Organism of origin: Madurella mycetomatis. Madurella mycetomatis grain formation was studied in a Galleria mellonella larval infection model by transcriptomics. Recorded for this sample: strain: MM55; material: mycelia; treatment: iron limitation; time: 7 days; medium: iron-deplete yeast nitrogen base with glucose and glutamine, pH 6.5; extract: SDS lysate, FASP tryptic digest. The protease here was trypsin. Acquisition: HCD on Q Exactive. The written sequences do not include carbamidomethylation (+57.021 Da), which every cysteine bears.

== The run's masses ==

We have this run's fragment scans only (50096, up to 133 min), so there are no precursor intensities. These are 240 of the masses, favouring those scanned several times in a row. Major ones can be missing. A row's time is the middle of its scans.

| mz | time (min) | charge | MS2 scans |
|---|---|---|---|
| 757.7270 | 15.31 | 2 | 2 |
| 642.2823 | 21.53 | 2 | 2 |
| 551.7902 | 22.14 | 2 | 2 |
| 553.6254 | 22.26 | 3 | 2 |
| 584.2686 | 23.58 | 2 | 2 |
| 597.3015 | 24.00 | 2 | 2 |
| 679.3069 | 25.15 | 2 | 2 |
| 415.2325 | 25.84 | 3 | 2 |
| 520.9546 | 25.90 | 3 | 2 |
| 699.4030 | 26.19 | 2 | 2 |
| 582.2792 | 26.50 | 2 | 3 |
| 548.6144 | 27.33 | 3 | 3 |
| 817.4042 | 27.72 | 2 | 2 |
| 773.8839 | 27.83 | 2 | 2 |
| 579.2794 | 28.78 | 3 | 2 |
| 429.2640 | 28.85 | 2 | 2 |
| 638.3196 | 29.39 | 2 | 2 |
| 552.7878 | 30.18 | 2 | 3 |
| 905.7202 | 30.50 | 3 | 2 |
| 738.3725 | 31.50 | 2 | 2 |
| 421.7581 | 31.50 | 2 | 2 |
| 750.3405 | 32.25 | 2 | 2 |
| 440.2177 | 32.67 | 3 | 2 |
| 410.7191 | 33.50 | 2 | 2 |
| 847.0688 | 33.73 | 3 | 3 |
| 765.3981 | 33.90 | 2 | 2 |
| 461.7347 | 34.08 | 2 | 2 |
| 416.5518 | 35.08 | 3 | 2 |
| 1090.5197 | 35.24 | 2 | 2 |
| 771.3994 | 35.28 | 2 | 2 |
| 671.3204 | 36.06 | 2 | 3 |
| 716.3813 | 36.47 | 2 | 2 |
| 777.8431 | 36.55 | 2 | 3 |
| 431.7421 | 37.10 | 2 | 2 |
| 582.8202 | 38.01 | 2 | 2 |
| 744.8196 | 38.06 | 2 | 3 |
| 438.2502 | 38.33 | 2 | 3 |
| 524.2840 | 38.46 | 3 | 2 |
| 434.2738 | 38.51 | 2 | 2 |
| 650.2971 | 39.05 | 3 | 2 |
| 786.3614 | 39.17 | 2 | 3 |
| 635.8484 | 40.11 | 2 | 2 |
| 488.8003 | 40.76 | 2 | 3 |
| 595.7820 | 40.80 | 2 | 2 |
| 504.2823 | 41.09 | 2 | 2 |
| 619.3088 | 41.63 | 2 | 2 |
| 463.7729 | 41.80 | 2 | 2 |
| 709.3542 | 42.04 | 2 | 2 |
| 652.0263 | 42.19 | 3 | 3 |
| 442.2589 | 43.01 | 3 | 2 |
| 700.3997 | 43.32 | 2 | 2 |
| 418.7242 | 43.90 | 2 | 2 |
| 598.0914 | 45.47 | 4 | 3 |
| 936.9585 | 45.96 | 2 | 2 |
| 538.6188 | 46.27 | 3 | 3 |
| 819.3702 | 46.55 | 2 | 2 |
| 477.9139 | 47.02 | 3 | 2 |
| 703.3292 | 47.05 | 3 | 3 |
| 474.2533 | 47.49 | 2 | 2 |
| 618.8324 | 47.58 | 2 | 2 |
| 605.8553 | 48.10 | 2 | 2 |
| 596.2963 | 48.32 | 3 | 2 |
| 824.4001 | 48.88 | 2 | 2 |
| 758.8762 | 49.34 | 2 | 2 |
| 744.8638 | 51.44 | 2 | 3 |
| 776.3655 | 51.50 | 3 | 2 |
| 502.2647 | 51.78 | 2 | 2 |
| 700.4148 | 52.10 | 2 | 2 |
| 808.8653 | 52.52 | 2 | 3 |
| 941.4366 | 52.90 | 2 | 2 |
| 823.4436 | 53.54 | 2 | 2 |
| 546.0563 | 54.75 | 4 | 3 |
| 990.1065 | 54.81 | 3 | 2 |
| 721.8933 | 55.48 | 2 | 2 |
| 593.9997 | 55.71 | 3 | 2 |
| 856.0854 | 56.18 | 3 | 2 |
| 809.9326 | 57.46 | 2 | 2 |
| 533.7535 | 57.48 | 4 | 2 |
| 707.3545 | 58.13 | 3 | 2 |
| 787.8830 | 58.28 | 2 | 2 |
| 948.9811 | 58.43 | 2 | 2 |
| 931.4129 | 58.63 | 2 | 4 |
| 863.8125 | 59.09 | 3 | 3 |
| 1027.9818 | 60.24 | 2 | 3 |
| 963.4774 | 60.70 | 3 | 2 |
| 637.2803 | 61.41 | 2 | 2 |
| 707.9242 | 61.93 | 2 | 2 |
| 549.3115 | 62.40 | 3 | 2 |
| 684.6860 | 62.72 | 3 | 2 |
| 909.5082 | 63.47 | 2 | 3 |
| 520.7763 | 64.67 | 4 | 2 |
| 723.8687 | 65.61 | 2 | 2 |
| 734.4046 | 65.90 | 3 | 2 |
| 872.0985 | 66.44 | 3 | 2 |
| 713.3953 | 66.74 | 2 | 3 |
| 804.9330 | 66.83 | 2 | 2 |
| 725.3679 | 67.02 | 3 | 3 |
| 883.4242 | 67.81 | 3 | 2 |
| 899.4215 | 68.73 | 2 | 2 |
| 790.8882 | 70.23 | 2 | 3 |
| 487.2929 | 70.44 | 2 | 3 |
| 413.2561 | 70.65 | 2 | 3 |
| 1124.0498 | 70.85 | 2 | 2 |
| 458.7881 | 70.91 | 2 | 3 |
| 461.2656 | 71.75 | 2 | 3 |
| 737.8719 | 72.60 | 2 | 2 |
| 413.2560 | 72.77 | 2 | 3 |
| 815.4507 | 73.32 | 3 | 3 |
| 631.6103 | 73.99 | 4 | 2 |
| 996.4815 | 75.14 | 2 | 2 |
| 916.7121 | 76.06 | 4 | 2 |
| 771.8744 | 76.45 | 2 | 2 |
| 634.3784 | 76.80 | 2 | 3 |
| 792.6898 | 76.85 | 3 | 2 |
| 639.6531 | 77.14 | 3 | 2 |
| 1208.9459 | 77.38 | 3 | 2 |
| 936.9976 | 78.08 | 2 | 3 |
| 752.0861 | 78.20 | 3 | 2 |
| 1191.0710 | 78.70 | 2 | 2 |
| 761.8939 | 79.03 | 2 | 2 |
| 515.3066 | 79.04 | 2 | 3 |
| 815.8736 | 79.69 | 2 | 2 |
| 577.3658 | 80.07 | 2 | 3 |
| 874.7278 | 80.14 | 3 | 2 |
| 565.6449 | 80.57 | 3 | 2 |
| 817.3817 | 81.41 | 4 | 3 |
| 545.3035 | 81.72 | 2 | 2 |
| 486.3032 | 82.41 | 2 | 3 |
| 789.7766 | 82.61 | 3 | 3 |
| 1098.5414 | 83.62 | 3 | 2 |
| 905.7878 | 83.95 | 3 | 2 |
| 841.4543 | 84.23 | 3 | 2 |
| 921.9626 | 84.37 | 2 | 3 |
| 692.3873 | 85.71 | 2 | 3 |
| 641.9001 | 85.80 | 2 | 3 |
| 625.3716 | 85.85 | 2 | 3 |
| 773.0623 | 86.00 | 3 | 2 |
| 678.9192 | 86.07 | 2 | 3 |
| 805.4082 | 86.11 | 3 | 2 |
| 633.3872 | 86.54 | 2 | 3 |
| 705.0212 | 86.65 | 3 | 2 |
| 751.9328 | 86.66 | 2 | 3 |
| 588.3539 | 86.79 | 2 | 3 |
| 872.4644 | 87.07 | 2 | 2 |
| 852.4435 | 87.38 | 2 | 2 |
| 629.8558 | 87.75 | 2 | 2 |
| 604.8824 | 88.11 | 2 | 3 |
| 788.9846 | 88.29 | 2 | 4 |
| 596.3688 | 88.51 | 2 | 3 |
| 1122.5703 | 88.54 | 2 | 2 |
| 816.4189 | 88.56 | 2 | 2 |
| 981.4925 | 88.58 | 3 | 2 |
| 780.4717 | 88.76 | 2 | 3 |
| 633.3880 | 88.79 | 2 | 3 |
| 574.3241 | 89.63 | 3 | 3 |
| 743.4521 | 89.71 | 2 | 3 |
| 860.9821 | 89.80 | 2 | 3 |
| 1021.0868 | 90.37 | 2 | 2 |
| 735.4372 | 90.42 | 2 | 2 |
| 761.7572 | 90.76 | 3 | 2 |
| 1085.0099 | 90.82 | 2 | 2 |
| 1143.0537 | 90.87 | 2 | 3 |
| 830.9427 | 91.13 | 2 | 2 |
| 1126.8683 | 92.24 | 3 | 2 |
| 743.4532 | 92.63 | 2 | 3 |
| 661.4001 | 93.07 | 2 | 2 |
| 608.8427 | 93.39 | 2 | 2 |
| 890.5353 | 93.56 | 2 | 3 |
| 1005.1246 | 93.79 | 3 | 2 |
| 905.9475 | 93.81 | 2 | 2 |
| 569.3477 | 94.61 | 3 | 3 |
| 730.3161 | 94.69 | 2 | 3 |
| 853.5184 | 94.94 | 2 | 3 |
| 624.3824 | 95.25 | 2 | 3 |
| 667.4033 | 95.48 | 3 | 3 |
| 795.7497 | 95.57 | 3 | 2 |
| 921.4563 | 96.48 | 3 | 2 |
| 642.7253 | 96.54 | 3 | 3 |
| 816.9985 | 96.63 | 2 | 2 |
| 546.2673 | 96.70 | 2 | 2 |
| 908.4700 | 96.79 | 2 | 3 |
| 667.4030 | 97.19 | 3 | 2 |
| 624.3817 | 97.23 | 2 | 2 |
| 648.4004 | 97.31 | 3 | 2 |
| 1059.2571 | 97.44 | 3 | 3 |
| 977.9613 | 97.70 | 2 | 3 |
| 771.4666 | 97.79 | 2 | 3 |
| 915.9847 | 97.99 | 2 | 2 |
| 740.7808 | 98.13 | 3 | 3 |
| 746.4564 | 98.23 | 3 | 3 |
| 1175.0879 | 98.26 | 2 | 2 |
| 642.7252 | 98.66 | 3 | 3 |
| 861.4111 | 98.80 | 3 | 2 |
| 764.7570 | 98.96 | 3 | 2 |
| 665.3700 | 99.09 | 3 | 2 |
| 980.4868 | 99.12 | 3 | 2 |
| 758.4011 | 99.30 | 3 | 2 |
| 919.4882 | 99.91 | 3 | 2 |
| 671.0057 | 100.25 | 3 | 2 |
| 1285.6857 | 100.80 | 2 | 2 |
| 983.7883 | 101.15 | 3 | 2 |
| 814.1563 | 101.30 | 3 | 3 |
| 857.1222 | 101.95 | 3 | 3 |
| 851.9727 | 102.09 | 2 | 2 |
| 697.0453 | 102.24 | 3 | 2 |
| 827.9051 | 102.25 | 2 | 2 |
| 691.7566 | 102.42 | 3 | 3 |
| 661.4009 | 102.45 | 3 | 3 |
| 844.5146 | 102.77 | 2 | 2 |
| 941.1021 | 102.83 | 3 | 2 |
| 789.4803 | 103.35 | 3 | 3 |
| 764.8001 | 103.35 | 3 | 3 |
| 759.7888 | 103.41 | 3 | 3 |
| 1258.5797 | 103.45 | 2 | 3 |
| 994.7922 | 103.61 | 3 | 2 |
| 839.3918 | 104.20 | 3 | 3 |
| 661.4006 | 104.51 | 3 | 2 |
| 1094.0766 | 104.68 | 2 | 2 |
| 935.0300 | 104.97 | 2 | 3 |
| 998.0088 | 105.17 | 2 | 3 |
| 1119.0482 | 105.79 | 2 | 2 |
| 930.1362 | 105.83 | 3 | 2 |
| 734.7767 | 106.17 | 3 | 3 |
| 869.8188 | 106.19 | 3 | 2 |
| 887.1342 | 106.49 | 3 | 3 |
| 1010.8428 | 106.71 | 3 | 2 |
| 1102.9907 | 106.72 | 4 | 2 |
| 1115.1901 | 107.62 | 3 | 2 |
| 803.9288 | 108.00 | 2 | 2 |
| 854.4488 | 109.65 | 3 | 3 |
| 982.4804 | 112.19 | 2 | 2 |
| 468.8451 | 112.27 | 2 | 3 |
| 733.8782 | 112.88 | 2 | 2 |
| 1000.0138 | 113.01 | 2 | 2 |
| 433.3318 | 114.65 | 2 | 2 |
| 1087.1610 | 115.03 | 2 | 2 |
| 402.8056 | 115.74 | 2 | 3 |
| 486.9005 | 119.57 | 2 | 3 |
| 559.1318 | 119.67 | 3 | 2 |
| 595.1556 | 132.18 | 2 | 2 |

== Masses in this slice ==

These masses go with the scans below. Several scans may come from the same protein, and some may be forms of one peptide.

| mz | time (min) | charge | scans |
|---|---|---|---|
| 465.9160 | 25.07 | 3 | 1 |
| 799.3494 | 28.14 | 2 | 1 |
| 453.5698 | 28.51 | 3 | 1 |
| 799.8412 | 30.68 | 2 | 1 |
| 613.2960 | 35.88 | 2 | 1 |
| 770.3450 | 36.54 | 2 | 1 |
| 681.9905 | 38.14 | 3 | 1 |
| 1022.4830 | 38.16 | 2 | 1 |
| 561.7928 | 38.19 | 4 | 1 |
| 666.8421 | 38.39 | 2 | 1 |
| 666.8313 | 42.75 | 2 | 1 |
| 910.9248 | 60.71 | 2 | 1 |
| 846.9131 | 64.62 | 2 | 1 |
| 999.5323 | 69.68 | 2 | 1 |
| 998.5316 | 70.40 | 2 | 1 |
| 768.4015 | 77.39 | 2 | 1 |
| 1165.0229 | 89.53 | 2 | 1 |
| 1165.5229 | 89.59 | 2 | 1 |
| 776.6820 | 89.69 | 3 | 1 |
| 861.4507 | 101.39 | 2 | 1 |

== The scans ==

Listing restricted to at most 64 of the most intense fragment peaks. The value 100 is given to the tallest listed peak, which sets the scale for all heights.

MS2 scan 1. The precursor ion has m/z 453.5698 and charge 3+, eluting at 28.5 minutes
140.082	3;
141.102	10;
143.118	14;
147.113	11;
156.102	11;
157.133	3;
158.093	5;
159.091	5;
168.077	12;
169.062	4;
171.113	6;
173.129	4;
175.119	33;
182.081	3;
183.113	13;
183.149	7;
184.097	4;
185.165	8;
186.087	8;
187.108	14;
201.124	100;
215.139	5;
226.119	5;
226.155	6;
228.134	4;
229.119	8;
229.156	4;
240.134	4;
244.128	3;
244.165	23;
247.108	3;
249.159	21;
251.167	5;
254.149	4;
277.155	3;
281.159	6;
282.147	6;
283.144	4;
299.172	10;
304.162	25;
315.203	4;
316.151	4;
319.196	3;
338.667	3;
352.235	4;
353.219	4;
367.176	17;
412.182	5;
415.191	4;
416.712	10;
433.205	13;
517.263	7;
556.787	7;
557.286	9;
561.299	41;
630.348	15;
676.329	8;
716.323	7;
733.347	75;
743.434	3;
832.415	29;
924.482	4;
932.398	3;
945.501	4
ID: DLQGLVGDKEER
Assignment confidence: very high
Protein: Ribosomal protein L11 methyltransferase (MMYC01_208528, A0A175VTC2)
Labelled peaks:
m/z 175.119: y1
m/z 304.162: y2
m/z 433.205: y3
m/z 561.299: y4
m/z 676.329: y5
m/z 338.667: y5 2+
m/z 733.347: y6
m/z 367.176: y6 2+
m/z 832.415: y7
m/z 416.712: y7 2+
m/z 945.501: y8
m/z 229.119: b2
m/z 158.093: y1-NH3
m/z 415.191: y3-H2O
m/z 716.323: y6-NH3
m/z 556.787: y10-H2O 2+
m/z 557.286: y10-NH3 2+
m/z 201.124: a2
m/z 143.118: internal-GL-CO
m/z 171.113: internal-GL
m/z 186.087: internal-QG
m/z 244.128: internal-DK
m/z 299.172: internal-LQG

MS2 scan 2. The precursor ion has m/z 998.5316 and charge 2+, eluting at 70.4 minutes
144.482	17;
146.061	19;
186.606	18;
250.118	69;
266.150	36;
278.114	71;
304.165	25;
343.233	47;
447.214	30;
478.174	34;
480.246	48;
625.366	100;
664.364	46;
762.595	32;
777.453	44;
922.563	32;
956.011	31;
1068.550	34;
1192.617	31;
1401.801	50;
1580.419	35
ID: NYMSVPPAVDIALPGQPVK
Assignment confidence: high
Protein: Ribosomal protein L11 methyltransferase (MMYC01_208528, A0A175VTC2)
Labelled peaks:
m/z 343.233: y3
m/z 625.366: y6
m/z 922.563: y9
m/z 1401.801: y14
m/z 278.114: b2
m/z 478.174: b4-H2O
m/z 250.118: a2
m/z 266.150: internal-PPA
m/z 480.246: internal-PPAVD

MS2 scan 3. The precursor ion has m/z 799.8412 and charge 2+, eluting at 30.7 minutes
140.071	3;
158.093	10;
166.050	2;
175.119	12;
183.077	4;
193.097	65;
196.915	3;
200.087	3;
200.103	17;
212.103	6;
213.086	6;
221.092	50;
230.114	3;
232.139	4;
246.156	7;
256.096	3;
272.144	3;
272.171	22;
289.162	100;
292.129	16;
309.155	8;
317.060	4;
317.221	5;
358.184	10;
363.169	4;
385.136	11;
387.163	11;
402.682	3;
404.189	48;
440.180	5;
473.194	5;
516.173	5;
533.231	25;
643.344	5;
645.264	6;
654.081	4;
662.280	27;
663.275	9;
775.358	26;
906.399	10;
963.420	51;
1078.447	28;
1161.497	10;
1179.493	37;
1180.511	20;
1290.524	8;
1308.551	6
ID: GYAQTDGMLEEN[+0.9840]GGR
Assignment confidence: very high
Protein: Ribosomal protein L11 methyltransferase (MMYC01_208528, A0A175VTC2)
Labelled peaks:
m/z 175.119: y1
m/z 232.139: y2
m/z 289.162: y3
m/z 404.189: y4
m/z 533.231: y5
m/z 662.280: y6
m/z 775.358: y7
m/z 906.399: y8
m/z 963.420: y9
m/z 1078.447: y10
m/z 1179.493: y11
m/z 221.092: b2
m/z 292.129: b3
m/z 158.093: y1-NH3
m/z 387.163: y4-NH3
m/z 1290.524: y12-NH3
m/z 193.097: a2
m/z 200.103: internal-AQ
m/z 212.103: internal-QT-H2O
m/z 230.114: internal-QT
m/z 363.169: internal-YAQ

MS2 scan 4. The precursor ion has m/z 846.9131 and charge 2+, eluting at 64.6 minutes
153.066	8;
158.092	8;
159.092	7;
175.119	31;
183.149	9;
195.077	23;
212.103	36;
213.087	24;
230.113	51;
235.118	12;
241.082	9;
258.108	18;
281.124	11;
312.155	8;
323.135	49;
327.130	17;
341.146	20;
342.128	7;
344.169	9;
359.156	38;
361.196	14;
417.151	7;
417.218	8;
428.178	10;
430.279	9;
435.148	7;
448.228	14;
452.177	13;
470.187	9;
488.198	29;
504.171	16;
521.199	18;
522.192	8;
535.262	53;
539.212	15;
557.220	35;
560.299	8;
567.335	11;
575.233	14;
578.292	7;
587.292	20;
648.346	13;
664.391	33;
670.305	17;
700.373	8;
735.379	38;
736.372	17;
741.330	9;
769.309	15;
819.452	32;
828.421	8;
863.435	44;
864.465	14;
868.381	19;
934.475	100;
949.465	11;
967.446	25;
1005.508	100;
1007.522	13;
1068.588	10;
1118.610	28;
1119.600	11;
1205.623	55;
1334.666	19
ID: [+42.0106]-STQESLAAQSISSWR
Assignment confidence: very high
Protein: Ribosomal protein L11 methyltransferase (MMYC01_208528, A0A175VTC2)
Labelled peaks:
m/z 175.119: y1
m/z 361.196: y2
m/z 448.228: y3
m/z 535.262: y4
m/z 648.346: y5
m/z 735.379: y6
m/z 863.435: y7
m/z 934.475: y8
m/z 1005.508: y9
m/z 1205.623: y11
m/z 1334.666: y12
m/z 359.156: b3
m/z 488.198: b4
m/z 575.233: b5
m/z 158.092: y1-NH3
m/z 344.169: y2-NH3
m/z 213.087: b2-H2O
m/z 341.146: b3-H2O
m/z 342.128: b3-NH3
m/z 470.187: b4-H2O
m/z 557.220: b5-H2O
m/z 670.305: b6-H2O
m/z 212.103: internal-TQ-H2O
m/z 230.113: internal-TQ
m/z 258.108: internal-QE
m/z 159.092: imm W

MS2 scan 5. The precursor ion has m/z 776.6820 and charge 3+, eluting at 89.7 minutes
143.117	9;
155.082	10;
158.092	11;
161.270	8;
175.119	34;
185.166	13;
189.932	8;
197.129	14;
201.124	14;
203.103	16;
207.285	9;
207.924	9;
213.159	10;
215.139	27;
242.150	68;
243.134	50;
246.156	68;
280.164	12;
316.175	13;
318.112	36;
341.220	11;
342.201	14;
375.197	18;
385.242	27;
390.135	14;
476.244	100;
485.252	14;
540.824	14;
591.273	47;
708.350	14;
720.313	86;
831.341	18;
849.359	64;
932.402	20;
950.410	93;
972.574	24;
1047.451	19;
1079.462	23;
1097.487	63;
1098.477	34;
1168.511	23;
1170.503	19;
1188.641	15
ID: AGLVMDAMEELAFTEEDTEAR
Assignment confidence: very high
Protein: Ribosomal protein L11 methyltransferase (MMYC01_208528, A0A175VTC2)
Labelled peaks:
m/z 175.119: y1
m/z 246.156: y2
m/z 375.197: y3
m/z 476.244: y4
m/z 591.273: y5
m/z 720.313: y6
m/z 849.359: y7
m/z 950.410: y8
m/z 1097.487: y9
m/z 1168.511: y10
m/z 242.150: b3
m/z 341.220: b4
m/z 1047.451: b10
m/z 158.092: y1-NH3
m/z 831.341: y7-H2O
m/z 932.402: y8-H2O
m/z 1079.462: y9-H2O
m/z 185.166: internal-LV-CO
m/z 213.159: internal-LV
m/z 215.139: internal-EL-CO
m/z 243.134: internal-EL
m/z 318.112: internal-MDA
m/z 390.135: internal-MEE

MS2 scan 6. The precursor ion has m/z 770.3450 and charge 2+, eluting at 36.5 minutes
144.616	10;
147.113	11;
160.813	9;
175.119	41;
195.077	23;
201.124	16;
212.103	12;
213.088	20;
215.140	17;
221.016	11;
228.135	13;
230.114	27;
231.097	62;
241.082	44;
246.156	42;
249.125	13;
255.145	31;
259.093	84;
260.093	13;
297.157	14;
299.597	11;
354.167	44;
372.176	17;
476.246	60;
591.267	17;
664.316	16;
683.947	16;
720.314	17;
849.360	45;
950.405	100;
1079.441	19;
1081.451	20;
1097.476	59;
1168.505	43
Compared with scan 5, the neutral mass is about 788.35 Da lighter. Shared peaks include scan 5's y2, y4, y5, y6, y7, y8, y9 and y10.
ID: EELAFTEEDTEAR
Assignment confidence: very high
Protein: Ribosomal protein L11 methyltransferase (MMYC01_208528, A0A175VTC2)
Labelled peaks:
m/z 175.119: y1
m/z 246.156: y2
m/z 476.246: y4
m/z 591.267: y5
m/z 720.314: y6
m/z 849.360: y7
m/z 950.405: y8
m/z 1097.476: y9
m/z 1168.505: y10
m/z 259.093: b2
m/z 372.176: b3
m/z 241.082: b2-H2O
m/z 354.167: b3-H2O
m/z 231.097: a2
m/z 249.125: internal-FT

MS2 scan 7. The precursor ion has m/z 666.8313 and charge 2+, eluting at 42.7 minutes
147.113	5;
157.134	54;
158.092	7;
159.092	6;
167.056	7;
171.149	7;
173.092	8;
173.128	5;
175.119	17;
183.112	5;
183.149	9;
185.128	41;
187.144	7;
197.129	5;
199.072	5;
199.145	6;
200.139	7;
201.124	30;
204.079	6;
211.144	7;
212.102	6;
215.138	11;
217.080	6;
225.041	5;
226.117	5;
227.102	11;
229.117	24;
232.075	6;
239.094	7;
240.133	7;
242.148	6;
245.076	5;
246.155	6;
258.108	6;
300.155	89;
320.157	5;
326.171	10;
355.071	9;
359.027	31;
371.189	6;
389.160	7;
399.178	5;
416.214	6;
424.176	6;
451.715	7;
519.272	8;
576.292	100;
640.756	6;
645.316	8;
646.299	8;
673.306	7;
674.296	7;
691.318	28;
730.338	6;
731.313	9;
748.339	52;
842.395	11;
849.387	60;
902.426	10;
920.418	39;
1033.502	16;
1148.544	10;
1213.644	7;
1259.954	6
ID: ALDLATGN[+0.9840]GLCAR
Assignment confidence: very high
Protein: Ribosomal protein L11 methyltransferase (MMYC01_208528, A0A175VTC2)
Labelled peaks:
m/z 175.119: y1
m/z 246.155: y2
m/z 519.272: y4
m/z 576.292: y5
m/z 691.318: y6
m/z 748.339: y7
m/z 849.387: y8
m/z 920.418: y9
m/z 1033.502: y10
m/z 1148.544: y11
m/z 185.128: b2
m/z 300.155: b3
m/z 158.092: y1-NH3
m/z 389.160: y3-NH3
m/z 674.296: y6-NH3
m/z 731.313: y7-NH3
m/z 451.715: y9-H2O 2+
m/z 157.134: a2
m/z 173.092: internal-AT
m/z 201.124: internal-LD-CO
m/z 204.079: internal-CA-CO
m/z 229.117: internal-LD
m/z 232.075: internal-CA

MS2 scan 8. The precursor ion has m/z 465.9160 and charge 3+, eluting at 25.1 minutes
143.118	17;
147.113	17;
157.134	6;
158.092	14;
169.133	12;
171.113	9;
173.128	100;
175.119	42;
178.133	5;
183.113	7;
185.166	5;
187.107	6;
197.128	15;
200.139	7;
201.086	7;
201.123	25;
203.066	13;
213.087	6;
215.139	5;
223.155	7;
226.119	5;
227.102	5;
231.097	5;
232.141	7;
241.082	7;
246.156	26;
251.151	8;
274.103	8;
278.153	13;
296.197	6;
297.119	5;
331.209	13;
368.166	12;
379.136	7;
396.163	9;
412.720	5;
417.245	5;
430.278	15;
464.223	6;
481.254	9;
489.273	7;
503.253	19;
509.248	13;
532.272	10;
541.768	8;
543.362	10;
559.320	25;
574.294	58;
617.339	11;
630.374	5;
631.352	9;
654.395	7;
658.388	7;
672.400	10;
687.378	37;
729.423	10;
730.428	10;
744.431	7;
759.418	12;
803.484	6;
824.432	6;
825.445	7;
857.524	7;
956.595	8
ID: SLLSGNHLAGAEAR
Assignment confidence: very high
Protein: Mitochondrial inner membrane protein OXA1 (MMYC01_208832, A0A175VQQ8)
Labelled peaks:
m/z 175.119: y1
m/z 246.156: y2
m/z 503.253: y5
m/z 574.294: y6
m/z 687.378: y7
m/z 824.432: y8
m/z 412.720: y8 2+
m/z 541.768: y11 2+
m/z 201.123: b2
m/z 158.092: y1-NH3
m/z 183.113: b2-H2O
m/z 296.197: b3-H2O
m/z 173.128: a2
m/z 201.086: internal-AE
m/z 223.155: internal-HL-CO
m/z 251.151: internal-HL
m/z 396.163: internal-SGNH

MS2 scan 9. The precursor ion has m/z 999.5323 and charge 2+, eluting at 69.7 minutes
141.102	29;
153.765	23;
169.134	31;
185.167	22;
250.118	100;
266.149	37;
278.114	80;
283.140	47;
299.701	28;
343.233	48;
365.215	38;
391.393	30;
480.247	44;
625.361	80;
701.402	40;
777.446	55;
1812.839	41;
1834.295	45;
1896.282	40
ID: NYMSVPPAVDIALPGQPVK picked at isotope +2
Assignment confidence: low
Protein: Ribosomal protein L11 methyltransferase (MMYC01_208528, A0A175VTC2), if the peptide is right
Labelled peaks:
m/z 343.233: y3
m/z 625.361: y6
m/z 701.402: y14 2+
m/z 278.114: b2
m/z 250.118: a2
m/z 266.149: internal-PPA
m/z 283.140: internal-PGQ
m/z 365.215: internal-VPPA
m/z 480.247: internal-PPAVD

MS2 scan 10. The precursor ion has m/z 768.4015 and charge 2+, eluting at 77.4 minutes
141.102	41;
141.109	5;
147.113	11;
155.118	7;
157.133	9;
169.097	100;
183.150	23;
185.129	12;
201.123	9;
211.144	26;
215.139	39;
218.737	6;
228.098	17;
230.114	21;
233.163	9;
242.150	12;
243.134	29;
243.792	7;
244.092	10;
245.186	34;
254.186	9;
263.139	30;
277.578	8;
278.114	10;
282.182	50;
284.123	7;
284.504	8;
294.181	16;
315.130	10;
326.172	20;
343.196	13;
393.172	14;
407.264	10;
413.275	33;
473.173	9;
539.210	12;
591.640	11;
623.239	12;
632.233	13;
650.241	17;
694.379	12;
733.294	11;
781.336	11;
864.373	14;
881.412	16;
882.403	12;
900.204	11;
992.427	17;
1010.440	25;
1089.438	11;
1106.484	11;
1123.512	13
ID: IESSSNYTQLPAIL
Assignment confidence: high
Protein: Ribosomal protein L11 methyltransferase (MMYC01_208528, A0A175VTC2)
Labelled peaks:
m/z 245.186: y2
m/z 413.275: y4
m/z 243.134: b2
m/z 781.336: b7
m/z 1010.440: b9
m/z 864.373: b8-H2O
m/z 992.427: b9-H2O
m/z 215.139: a2
m/z 282.182: internal-LPA
m/z 343.196: internal-TQL

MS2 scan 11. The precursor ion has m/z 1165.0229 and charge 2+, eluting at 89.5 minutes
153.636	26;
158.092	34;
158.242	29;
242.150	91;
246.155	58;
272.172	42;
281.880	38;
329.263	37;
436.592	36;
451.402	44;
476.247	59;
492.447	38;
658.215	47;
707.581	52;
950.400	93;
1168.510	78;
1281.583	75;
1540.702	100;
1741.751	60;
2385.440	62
ID: AGLVMDAMEELAFTEEDTEAR picked at isotope +1
Assignment confidence: high
Protein: Ribosomal protein L11 methyltransferase (MMYC01_208528, A0A175VTC2)
Labelled peaks:
m/z 246.155: y2
m/z 476.247: y4
m/z 950.400: y8
m/z 1168.510: y10
m/z 1281.583: y11
m/z 1741.751: y15
m/z 242.150: b3
m/z 158.092: y1-NH3

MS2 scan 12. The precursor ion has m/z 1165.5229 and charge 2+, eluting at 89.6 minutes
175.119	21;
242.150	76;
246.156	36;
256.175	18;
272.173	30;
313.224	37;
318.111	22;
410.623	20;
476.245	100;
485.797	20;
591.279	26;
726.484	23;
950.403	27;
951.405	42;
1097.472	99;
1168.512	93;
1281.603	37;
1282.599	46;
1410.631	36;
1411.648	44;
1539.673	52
ID: AGLVMDAMEELAFTEEDTEAR picked at isotope +2
Assignment confidence: very high
Protein: Ribosomal protein L11 methyltransferase (MMYC01_208528, A0A175VTC2)
Labelled peaks:
m/z 175.119: y1
m/z 246.156: y2
m/z 476.245: y4
m/z 591.279: y5
m/z 950.403: y8
m/z 1097.472: y9
m/z 1168.512: y10
m/z 1281.603: y11
m/z 1410.631: y12
m/z 1539.673: y13
m/z 242.150: b3
m/z 318.111: internal-MDA
m/z 951.405: y8 13C
m/z 1282.599: y11 13C

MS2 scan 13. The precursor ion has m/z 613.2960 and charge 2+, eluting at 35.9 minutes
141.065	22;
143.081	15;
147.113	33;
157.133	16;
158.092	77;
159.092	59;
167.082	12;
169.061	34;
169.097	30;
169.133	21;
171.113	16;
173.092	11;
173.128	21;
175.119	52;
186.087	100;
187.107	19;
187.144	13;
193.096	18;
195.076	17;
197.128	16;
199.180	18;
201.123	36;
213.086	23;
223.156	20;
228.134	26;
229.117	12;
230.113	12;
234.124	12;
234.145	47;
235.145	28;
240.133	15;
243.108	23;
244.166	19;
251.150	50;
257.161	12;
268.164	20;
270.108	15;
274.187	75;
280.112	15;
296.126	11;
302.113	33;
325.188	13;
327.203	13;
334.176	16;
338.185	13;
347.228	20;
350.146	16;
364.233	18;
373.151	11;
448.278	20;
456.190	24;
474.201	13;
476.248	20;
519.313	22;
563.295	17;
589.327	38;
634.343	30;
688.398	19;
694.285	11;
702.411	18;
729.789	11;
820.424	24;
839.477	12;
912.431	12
ID: NAGYWDATISK
Assignment confidence: very high
Protein: Ribosomal protein L11 methyltransferase (MMYC01_208528, A0A175VTC2)
Labelled peaks:
m/z 147.113: y1
m/z 234.145: y2
m/z 347.228: y3
m/z 448.278: y4
m/z 519.313: y5
m/z 634.343: y6
m/z 820.424: y7
m/z 186.087: b2
m/z 243.108: b3
m/z 169.061: b2-NH3
m/z 158.092: a2
m/z 373.151: internal-WDA
m/z 474.201: internal-WDAT
m/z 159.092: imm W

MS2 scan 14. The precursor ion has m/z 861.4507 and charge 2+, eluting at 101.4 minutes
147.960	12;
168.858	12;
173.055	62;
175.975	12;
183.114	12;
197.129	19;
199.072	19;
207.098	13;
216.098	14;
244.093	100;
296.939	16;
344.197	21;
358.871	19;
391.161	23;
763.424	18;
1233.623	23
ID: DGAFVATLLHPVFFTS
Assignment confidence: moderate
Protein: Ribosomal protein L11 methyltransferase (MMYC01_208528, A0A175VTC2), if the peptide is right
Labelled peaks:
m/z 207.098: y2
m/z 173.055: b2
m/z 244.093: b3
m/z 391.161: b4
m/z 216.098: a3
m/z 197.129: internal-PV
m/z 344.197: internal-PVF

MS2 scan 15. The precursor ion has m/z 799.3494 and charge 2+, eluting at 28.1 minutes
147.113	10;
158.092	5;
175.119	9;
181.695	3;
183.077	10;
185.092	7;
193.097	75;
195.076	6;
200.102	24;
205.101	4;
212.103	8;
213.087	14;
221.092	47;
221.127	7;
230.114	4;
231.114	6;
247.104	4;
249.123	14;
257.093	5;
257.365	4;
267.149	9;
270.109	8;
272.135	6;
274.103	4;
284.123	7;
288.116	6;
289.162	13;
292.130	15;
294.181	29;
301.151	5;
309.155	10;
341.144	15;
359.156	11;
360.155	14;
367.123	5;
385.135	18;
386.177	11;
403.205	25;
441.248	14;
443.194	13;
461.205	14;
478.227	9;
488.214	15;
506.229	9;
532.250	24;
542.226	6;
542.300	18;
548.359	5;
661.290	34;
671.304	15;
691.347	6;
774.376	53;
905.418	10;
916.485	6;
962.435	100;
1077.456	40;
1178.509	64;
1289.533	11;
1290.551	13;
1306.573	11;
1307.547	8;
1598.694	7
Relative to scan 3, the neutral mass is about 0.98 Da lighter. The peaks in common include that scan's b2, b3, y1 and y3. Moved by the same mass: scan 3's y4 to 403.205, y5 to 532.250, y6 to 661.290, y7 to 774.376, y8 to 905.418.
ID: GYAQTDGMLEENGGR
Assignment confidence: very high
Protein: Ribosomal protein L11 methyltransferase (MMYC01_208528, A0A175VTC2)
Labelled peaks:
m/z 175.119: y1
m/z 289.162: y3
m/z 403.205: y4
m/z 532.250: y5
m/z 661.290: y6
m/z 774.376: y7
m/z 905.418: y8
m/z 962.435: y9
m/z 1077.456: y10
m/z 1178.509: y11
m/z 1306.573: y12
m/z 221.092: b2
m/z 292.130: b3
m/z 158.092: y1-NH3
m/z 272.135: y3-NH3
m/z 386.177: y4-NH3
m/z 1289.533: y12-NH3
m/z 193.097: a2
m/z 200.102: internal-AQ
m/z 212.103: internal-QT-H2O
m/z 230.114: internal-QT
m/z 274.103: internal-TDG
m/z 301.151: internal-AQT

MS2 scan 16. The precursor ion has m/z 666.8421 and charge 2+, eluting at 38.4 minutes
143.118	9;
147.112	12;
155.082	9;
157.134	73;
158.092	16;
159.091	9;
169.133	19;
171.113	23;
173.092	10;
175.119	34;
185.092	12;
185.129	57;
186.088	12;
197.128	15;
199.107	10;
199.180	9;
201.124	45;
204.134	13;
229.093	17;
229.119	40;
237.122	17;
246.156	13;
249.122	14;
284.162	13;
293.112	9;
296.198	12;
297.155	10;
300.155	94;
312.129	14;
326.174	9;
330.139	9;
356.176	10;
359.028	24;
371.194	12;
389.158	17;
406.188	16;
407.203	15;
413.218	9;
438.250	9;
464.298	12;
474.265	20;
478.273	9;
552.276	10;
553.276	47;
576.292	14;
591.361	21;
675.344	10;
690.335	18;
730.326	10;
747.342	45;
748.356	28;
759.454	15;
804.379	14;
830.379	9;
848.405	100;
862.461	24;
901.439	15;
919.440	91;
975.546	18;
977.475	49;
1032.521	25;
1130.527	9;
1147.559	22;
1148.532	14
ID: ALDLATGNGLCAR picked at isotope +1
Assignment confidence: very high
Protein: Ribosomal protein L11 methyltransferase (MMYC01_208528, A0A175VTC2)
Labelled peaks:
m/z 175.119: y1
m/z 246.156: y2
m/z 406.188: y3
m/z 576.292: y5
m/z 690.335: y6
m/z 848.405: y8
m/z 919.440: y9
m/z 1032.521: y10
m/z 1147.559: y11
m/z 185.129: b2
m/z 300.155: b3
m/z 158.092: y1-NH3
m/z 389.158: y3-NH3
m/z 730.326: y7-NH3
m/z 901.439: y9-H2O
m/z 1130.527: y11-NH3
m/z 157.134: a2
m/z 143.118: internal-GL-CO
m/z 155.082: internal-AT-H2O
m/z 171.113: internal-GL
m/z 173.092: internal-AT
m/z 201.124: internal-LD-CO
m/z 229.093: internal-GNG
m/z 229.119: internal-LD
m/z 330.139: internal-TGNG

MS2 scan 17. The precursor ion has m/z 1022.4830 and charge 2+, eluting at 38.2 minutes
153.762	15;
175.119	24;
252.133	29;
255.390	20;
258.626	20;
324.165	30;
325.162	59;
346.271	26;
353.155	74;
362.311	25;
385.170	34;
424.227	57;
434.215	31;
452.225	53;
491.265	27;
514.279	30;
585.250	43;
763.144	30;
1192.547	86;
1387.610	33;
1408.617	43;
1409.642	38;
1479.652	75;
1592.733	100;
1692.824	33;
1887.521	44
ID: GASHVLATDGCEEMVQIAR
Assignment confidence: high
Protein: Ribosomal protein L11 methyltransferase (MMYC01_208528, A0A175VTC2)
Labelled peaks:
m/z 175.119: y1
m/z 1192.547: y10
m/z 1408.617: y12
m/z 1479.652: y13
m/z 1592.733: y14
m/z 353.155: b4
m/z 452.225: b5
m/z 434.215: b5-H2O
m/z 325.162: a4
m/z 424.227: a5
m/z 324.165: internal-SHV

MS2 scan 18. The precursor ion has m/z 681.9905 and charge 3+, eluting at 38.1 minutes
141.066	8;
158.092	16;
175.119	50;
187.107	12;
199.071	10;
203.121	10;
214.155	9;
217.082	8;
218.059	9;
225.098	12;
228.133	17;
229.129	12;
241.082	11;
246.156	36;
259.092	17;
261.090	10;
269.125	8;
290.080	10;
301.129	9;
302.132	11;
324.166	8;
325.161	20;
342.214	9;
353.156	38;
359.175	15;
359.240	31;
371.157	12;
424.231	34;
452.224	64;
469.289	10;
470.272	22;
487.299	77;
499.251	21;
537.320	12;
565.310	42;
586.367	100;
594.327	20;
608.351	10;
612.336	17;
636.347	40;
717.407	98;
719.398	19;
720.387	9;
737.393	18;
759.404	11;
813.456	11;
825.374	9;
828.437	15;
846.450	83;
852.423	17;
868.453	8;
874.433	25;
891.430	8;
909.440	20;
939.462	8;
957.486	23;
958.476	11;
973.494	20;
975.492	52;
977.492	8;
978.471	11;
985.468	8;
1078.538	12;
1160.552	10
Same neutral mass as scan 17, in a different charge state and at about the same time. Recurring here: scan 17's b4, b5 and y1.
ID: GASHVLATDGCEEMVQIAR
Assignment confidence: very high
Protein: Ribosomal protein L11 methyltransferase (MMYC01_208528, A0A175VTC2)
Labelled peaks:
m/z 175.119: y1
m/z 246.156: y2
m/z 359.240: y3
m/z 487.299: y4
m/z 586.367: y5
m/z 717.407: y6
m/z 846.450: y7
m/z 975.492: y8
m/z 353.156: b4
m/z 452.224: b5
m/z 565.310: b6
m/z 636.347: b7
m/z 737.393: b8
m/z 852.423: b9
m/z 909.440: b10
m/z 158.092: y1-NH3
m/z 229.129: y2-NH3
m/z 342.214: y3-NH3
m/z 469.289: y4-H2O
m/z 470.272: y4-NH3
m/z 828.437: y7-H2O
m/z 957.486: y8-H2O
m/z 891.430: b10-H2O
m/z 325.161: a4
m/z 424.231: a5
m/z 608.351: a7
m/z 199.071: internal-TD-H2O
m/z 217.082: internal-TD
m/z 218.059: internal-GC
m/z 225.098: internal-SH
m/z 228.133: internal-VQ
m/z 241.082: internal-EE-H2O
m/z 259.092: internal-EE
m/z 261.090: internal-EM
m/z 290.080: internal-CE
m/z 324.166: internal-SHV
m/z 359.175: internal-MVQ

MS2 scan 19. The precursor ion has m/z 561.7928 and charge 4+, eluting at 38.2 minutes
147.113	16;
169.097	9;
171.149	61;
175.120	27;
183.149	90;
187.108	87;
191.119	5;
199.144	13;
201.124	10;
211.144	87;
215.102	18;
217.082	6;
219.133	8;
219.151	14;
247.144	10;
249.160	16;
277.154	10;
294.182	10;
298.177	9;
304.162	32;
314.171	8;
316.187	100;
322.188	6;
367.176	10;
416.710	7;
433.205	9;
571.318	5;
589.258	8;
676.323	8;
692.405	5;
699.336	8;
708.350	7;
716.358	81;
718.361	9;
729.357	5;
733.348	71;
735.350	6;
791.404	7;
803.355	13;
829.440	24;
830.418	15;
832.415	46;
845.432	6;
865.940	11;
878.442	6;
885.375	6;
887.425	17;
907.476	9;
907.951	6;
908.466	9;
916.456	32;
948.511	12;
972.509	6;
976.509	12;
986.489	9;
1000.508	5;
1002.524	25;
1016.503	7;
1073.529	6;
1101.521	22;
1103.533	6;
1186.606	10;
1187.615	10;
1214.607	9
Relative to scan 1, this peptide measures about 885.45 Da heavier. Recurring here: scan 1's y1, y2, y3, y5, y6, y6 2+, y7 and y7 2+.
ID: VVDVTSERDLQGLVGDKEER
Assignment confidence: very high
Protein: Ribosomal protein L11 methyltransferase (MMYC01_208528, A0A175VTC2)
Labelled peaks:
m/z 175.120: y1
m/z 304.162: y2
m/z 433.205: y3
m/z 676.323: y5
m/z 733.348: y6
m/z 367.176: y6 2+
m/z 832.415: y7
m/z 416.710: y7 2+
m/z 1002.524: y9
m/z 865.940: y15 2+
m/z 916.456: y16 2+
m/z 199.144: b2
m/z 314.171: b3
m/z 907.951: y16-NH3 2+
m/z 171.149: a2

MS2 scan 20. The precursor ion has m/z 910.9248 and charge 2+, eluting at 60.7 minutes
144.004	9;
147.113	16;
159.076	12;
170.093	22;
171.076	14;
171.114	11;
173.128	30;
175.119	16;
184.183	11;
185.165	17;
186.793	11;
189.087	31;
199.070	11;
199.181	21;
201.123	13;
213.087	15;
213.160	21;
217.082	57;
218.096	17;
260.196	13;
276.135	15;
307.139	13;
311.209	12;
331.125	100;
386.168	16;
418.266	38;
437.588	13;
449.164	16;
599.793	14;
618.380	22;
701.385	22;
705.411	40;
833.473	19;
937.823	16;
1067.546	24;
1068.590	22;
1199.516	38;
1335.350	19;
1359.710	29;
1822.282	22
ID: SENMYESFQSSLGTIK
Assignment confidence: very high
Protein: Mitochondrial inner membrane protein OXA1 (MMYC01_208832, A0A175VQQ8)
Labelled peaks:
m/z 147.113: y1
m/z 260.196: y2
m/z 418.266: y4
m/z 618.380: y6
m/z 705.411: y7
m/z 833.473: y8
m/z 217.082: b2
m/z 331.125: b3
m/z 199.070: b2-H2O
m/z 189.087: a2

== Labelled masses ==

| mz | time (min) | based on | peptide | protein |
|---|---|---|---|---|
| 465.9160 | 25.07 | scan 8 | SLLSGNHLAGAEAR | Mitochondrial inner membrane protein OXA1 (A0A175VQQ8) |
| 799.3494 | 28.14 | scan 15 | GYAQTDGMLEENGGR | Ribosomal protein L11 methyltransferase (A0A175VTC2) |
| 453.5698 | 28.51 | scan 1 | DLQGLVGDKEER | Ribosomal protein L11 methyltransferase (A0A175VTC2) |
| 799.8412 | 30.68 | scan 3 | GYAQTDGMLEEN[+0.9840]GGR | Ribosomal protein L11 methyltransferase (A0A175VTC2) |
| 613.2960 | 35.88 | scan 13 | NAGYWDATISK | Ribosomal protein L11 methyltransferase (A0A175VTC2) |
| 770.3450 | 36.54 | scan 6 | EELAFTEEDTEAR | Ribosomal protein L11 methyltransferase (A0A175VTC2) |
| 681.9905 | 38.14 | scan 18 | GASHVLATDGCEEMVQIAR | Ribosomal protein L11 methyltransferase (A0A175VTC2) |
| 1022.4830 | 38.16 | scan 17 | GASHVLATDGCEEMVQIAR | Ribosomal protein L11 methyltransferase (A0A175VTC2) |
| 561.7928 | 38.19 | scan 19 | VVDVTSERDLQGLVGDKEER | Ribosomal protein L11 methyltransferase (A0A175VTC2) |
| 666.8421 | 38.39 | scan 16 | ALDLATGNGLCAR picked at isotope +1 | Ribosomal protein L11 methyltransferase (A0A175VTC2) |
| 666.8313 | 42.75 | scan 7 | ALDLATGN[+0.9840]GLCAR | Ribosomal protein L11 methyltransferase (A0A175VTC2) |
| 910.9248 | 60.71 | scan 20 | SENMYESFQSSLGTIK | Mitochondrial inner membrane protein OXA1 (A0A175VQQ8) |
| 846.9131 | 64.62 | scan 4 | [+42.0106]-STQESLAAQSISSWR | Ribosomal protein L11 methyltransferase (A0A175VTC2) |
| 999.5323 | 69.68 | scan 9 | NYMSVPPAVDIALPGQPVK picked at isotope +2 (uncertain) | Ribosomal protein L11 methyltransferase (A0A175VTC2), if the peptide is right |
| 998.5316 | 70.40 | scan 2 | NYMSVPPAVDIALPGQPVK | Ribosomal protein L11 methyltransferase (A0A175VTC2) |
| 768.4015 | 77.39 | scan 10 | IESSSNYTQLPAIL | Ribosomal protein L11 methyltransferase (A0A175VTC2) |
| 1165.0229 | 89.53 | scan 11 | AGLVMDAMEELAFTEEDTEAR picked at isotope +1 | Ribosomal protein L11 methyltransferase (A0A175VTC2) |
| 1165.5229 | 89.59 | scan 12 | AGLVMDAMEELAFTEEDTEAR picked at isotope +2 | Ribosomal protein L11 methyltransferase (A0A175VTC2) |
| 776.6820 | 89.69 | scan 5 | AGLVMDAMEELAFTEEDTEAR | Ribosomal protein L11 methyltransferase (A0A175VTC2) |
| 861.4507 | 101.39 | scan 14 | DGAFVATLLHPVFFTS (uncertain) | Ribosomal protein L11 methyltransferase (A0A175VTC2), if the peptide is right |

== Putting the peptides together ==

- Scans 1, 2, 3, 4, 5, 6, 7, 10, 11, 12, 13, 15, 16, 17, 18 and 19: 11 peptides of Ribosomal protein L11 methyltransferase (MMYC01_208528, A0A175VTC2). These scans cover residues 2-16, 18-28, 57-69, 75-108, 113-132, 204-222 and 240-274 of its 281 residues. Scans 9 and 14 may belong here too.
- Scans 8 and 20: 2 peptides of Mitochondrial inner membrane protein OXA1 (MMYC01_208832, A0A175VQQ8). These scans cover residues 193-206 and 389-404 of its 453 residues.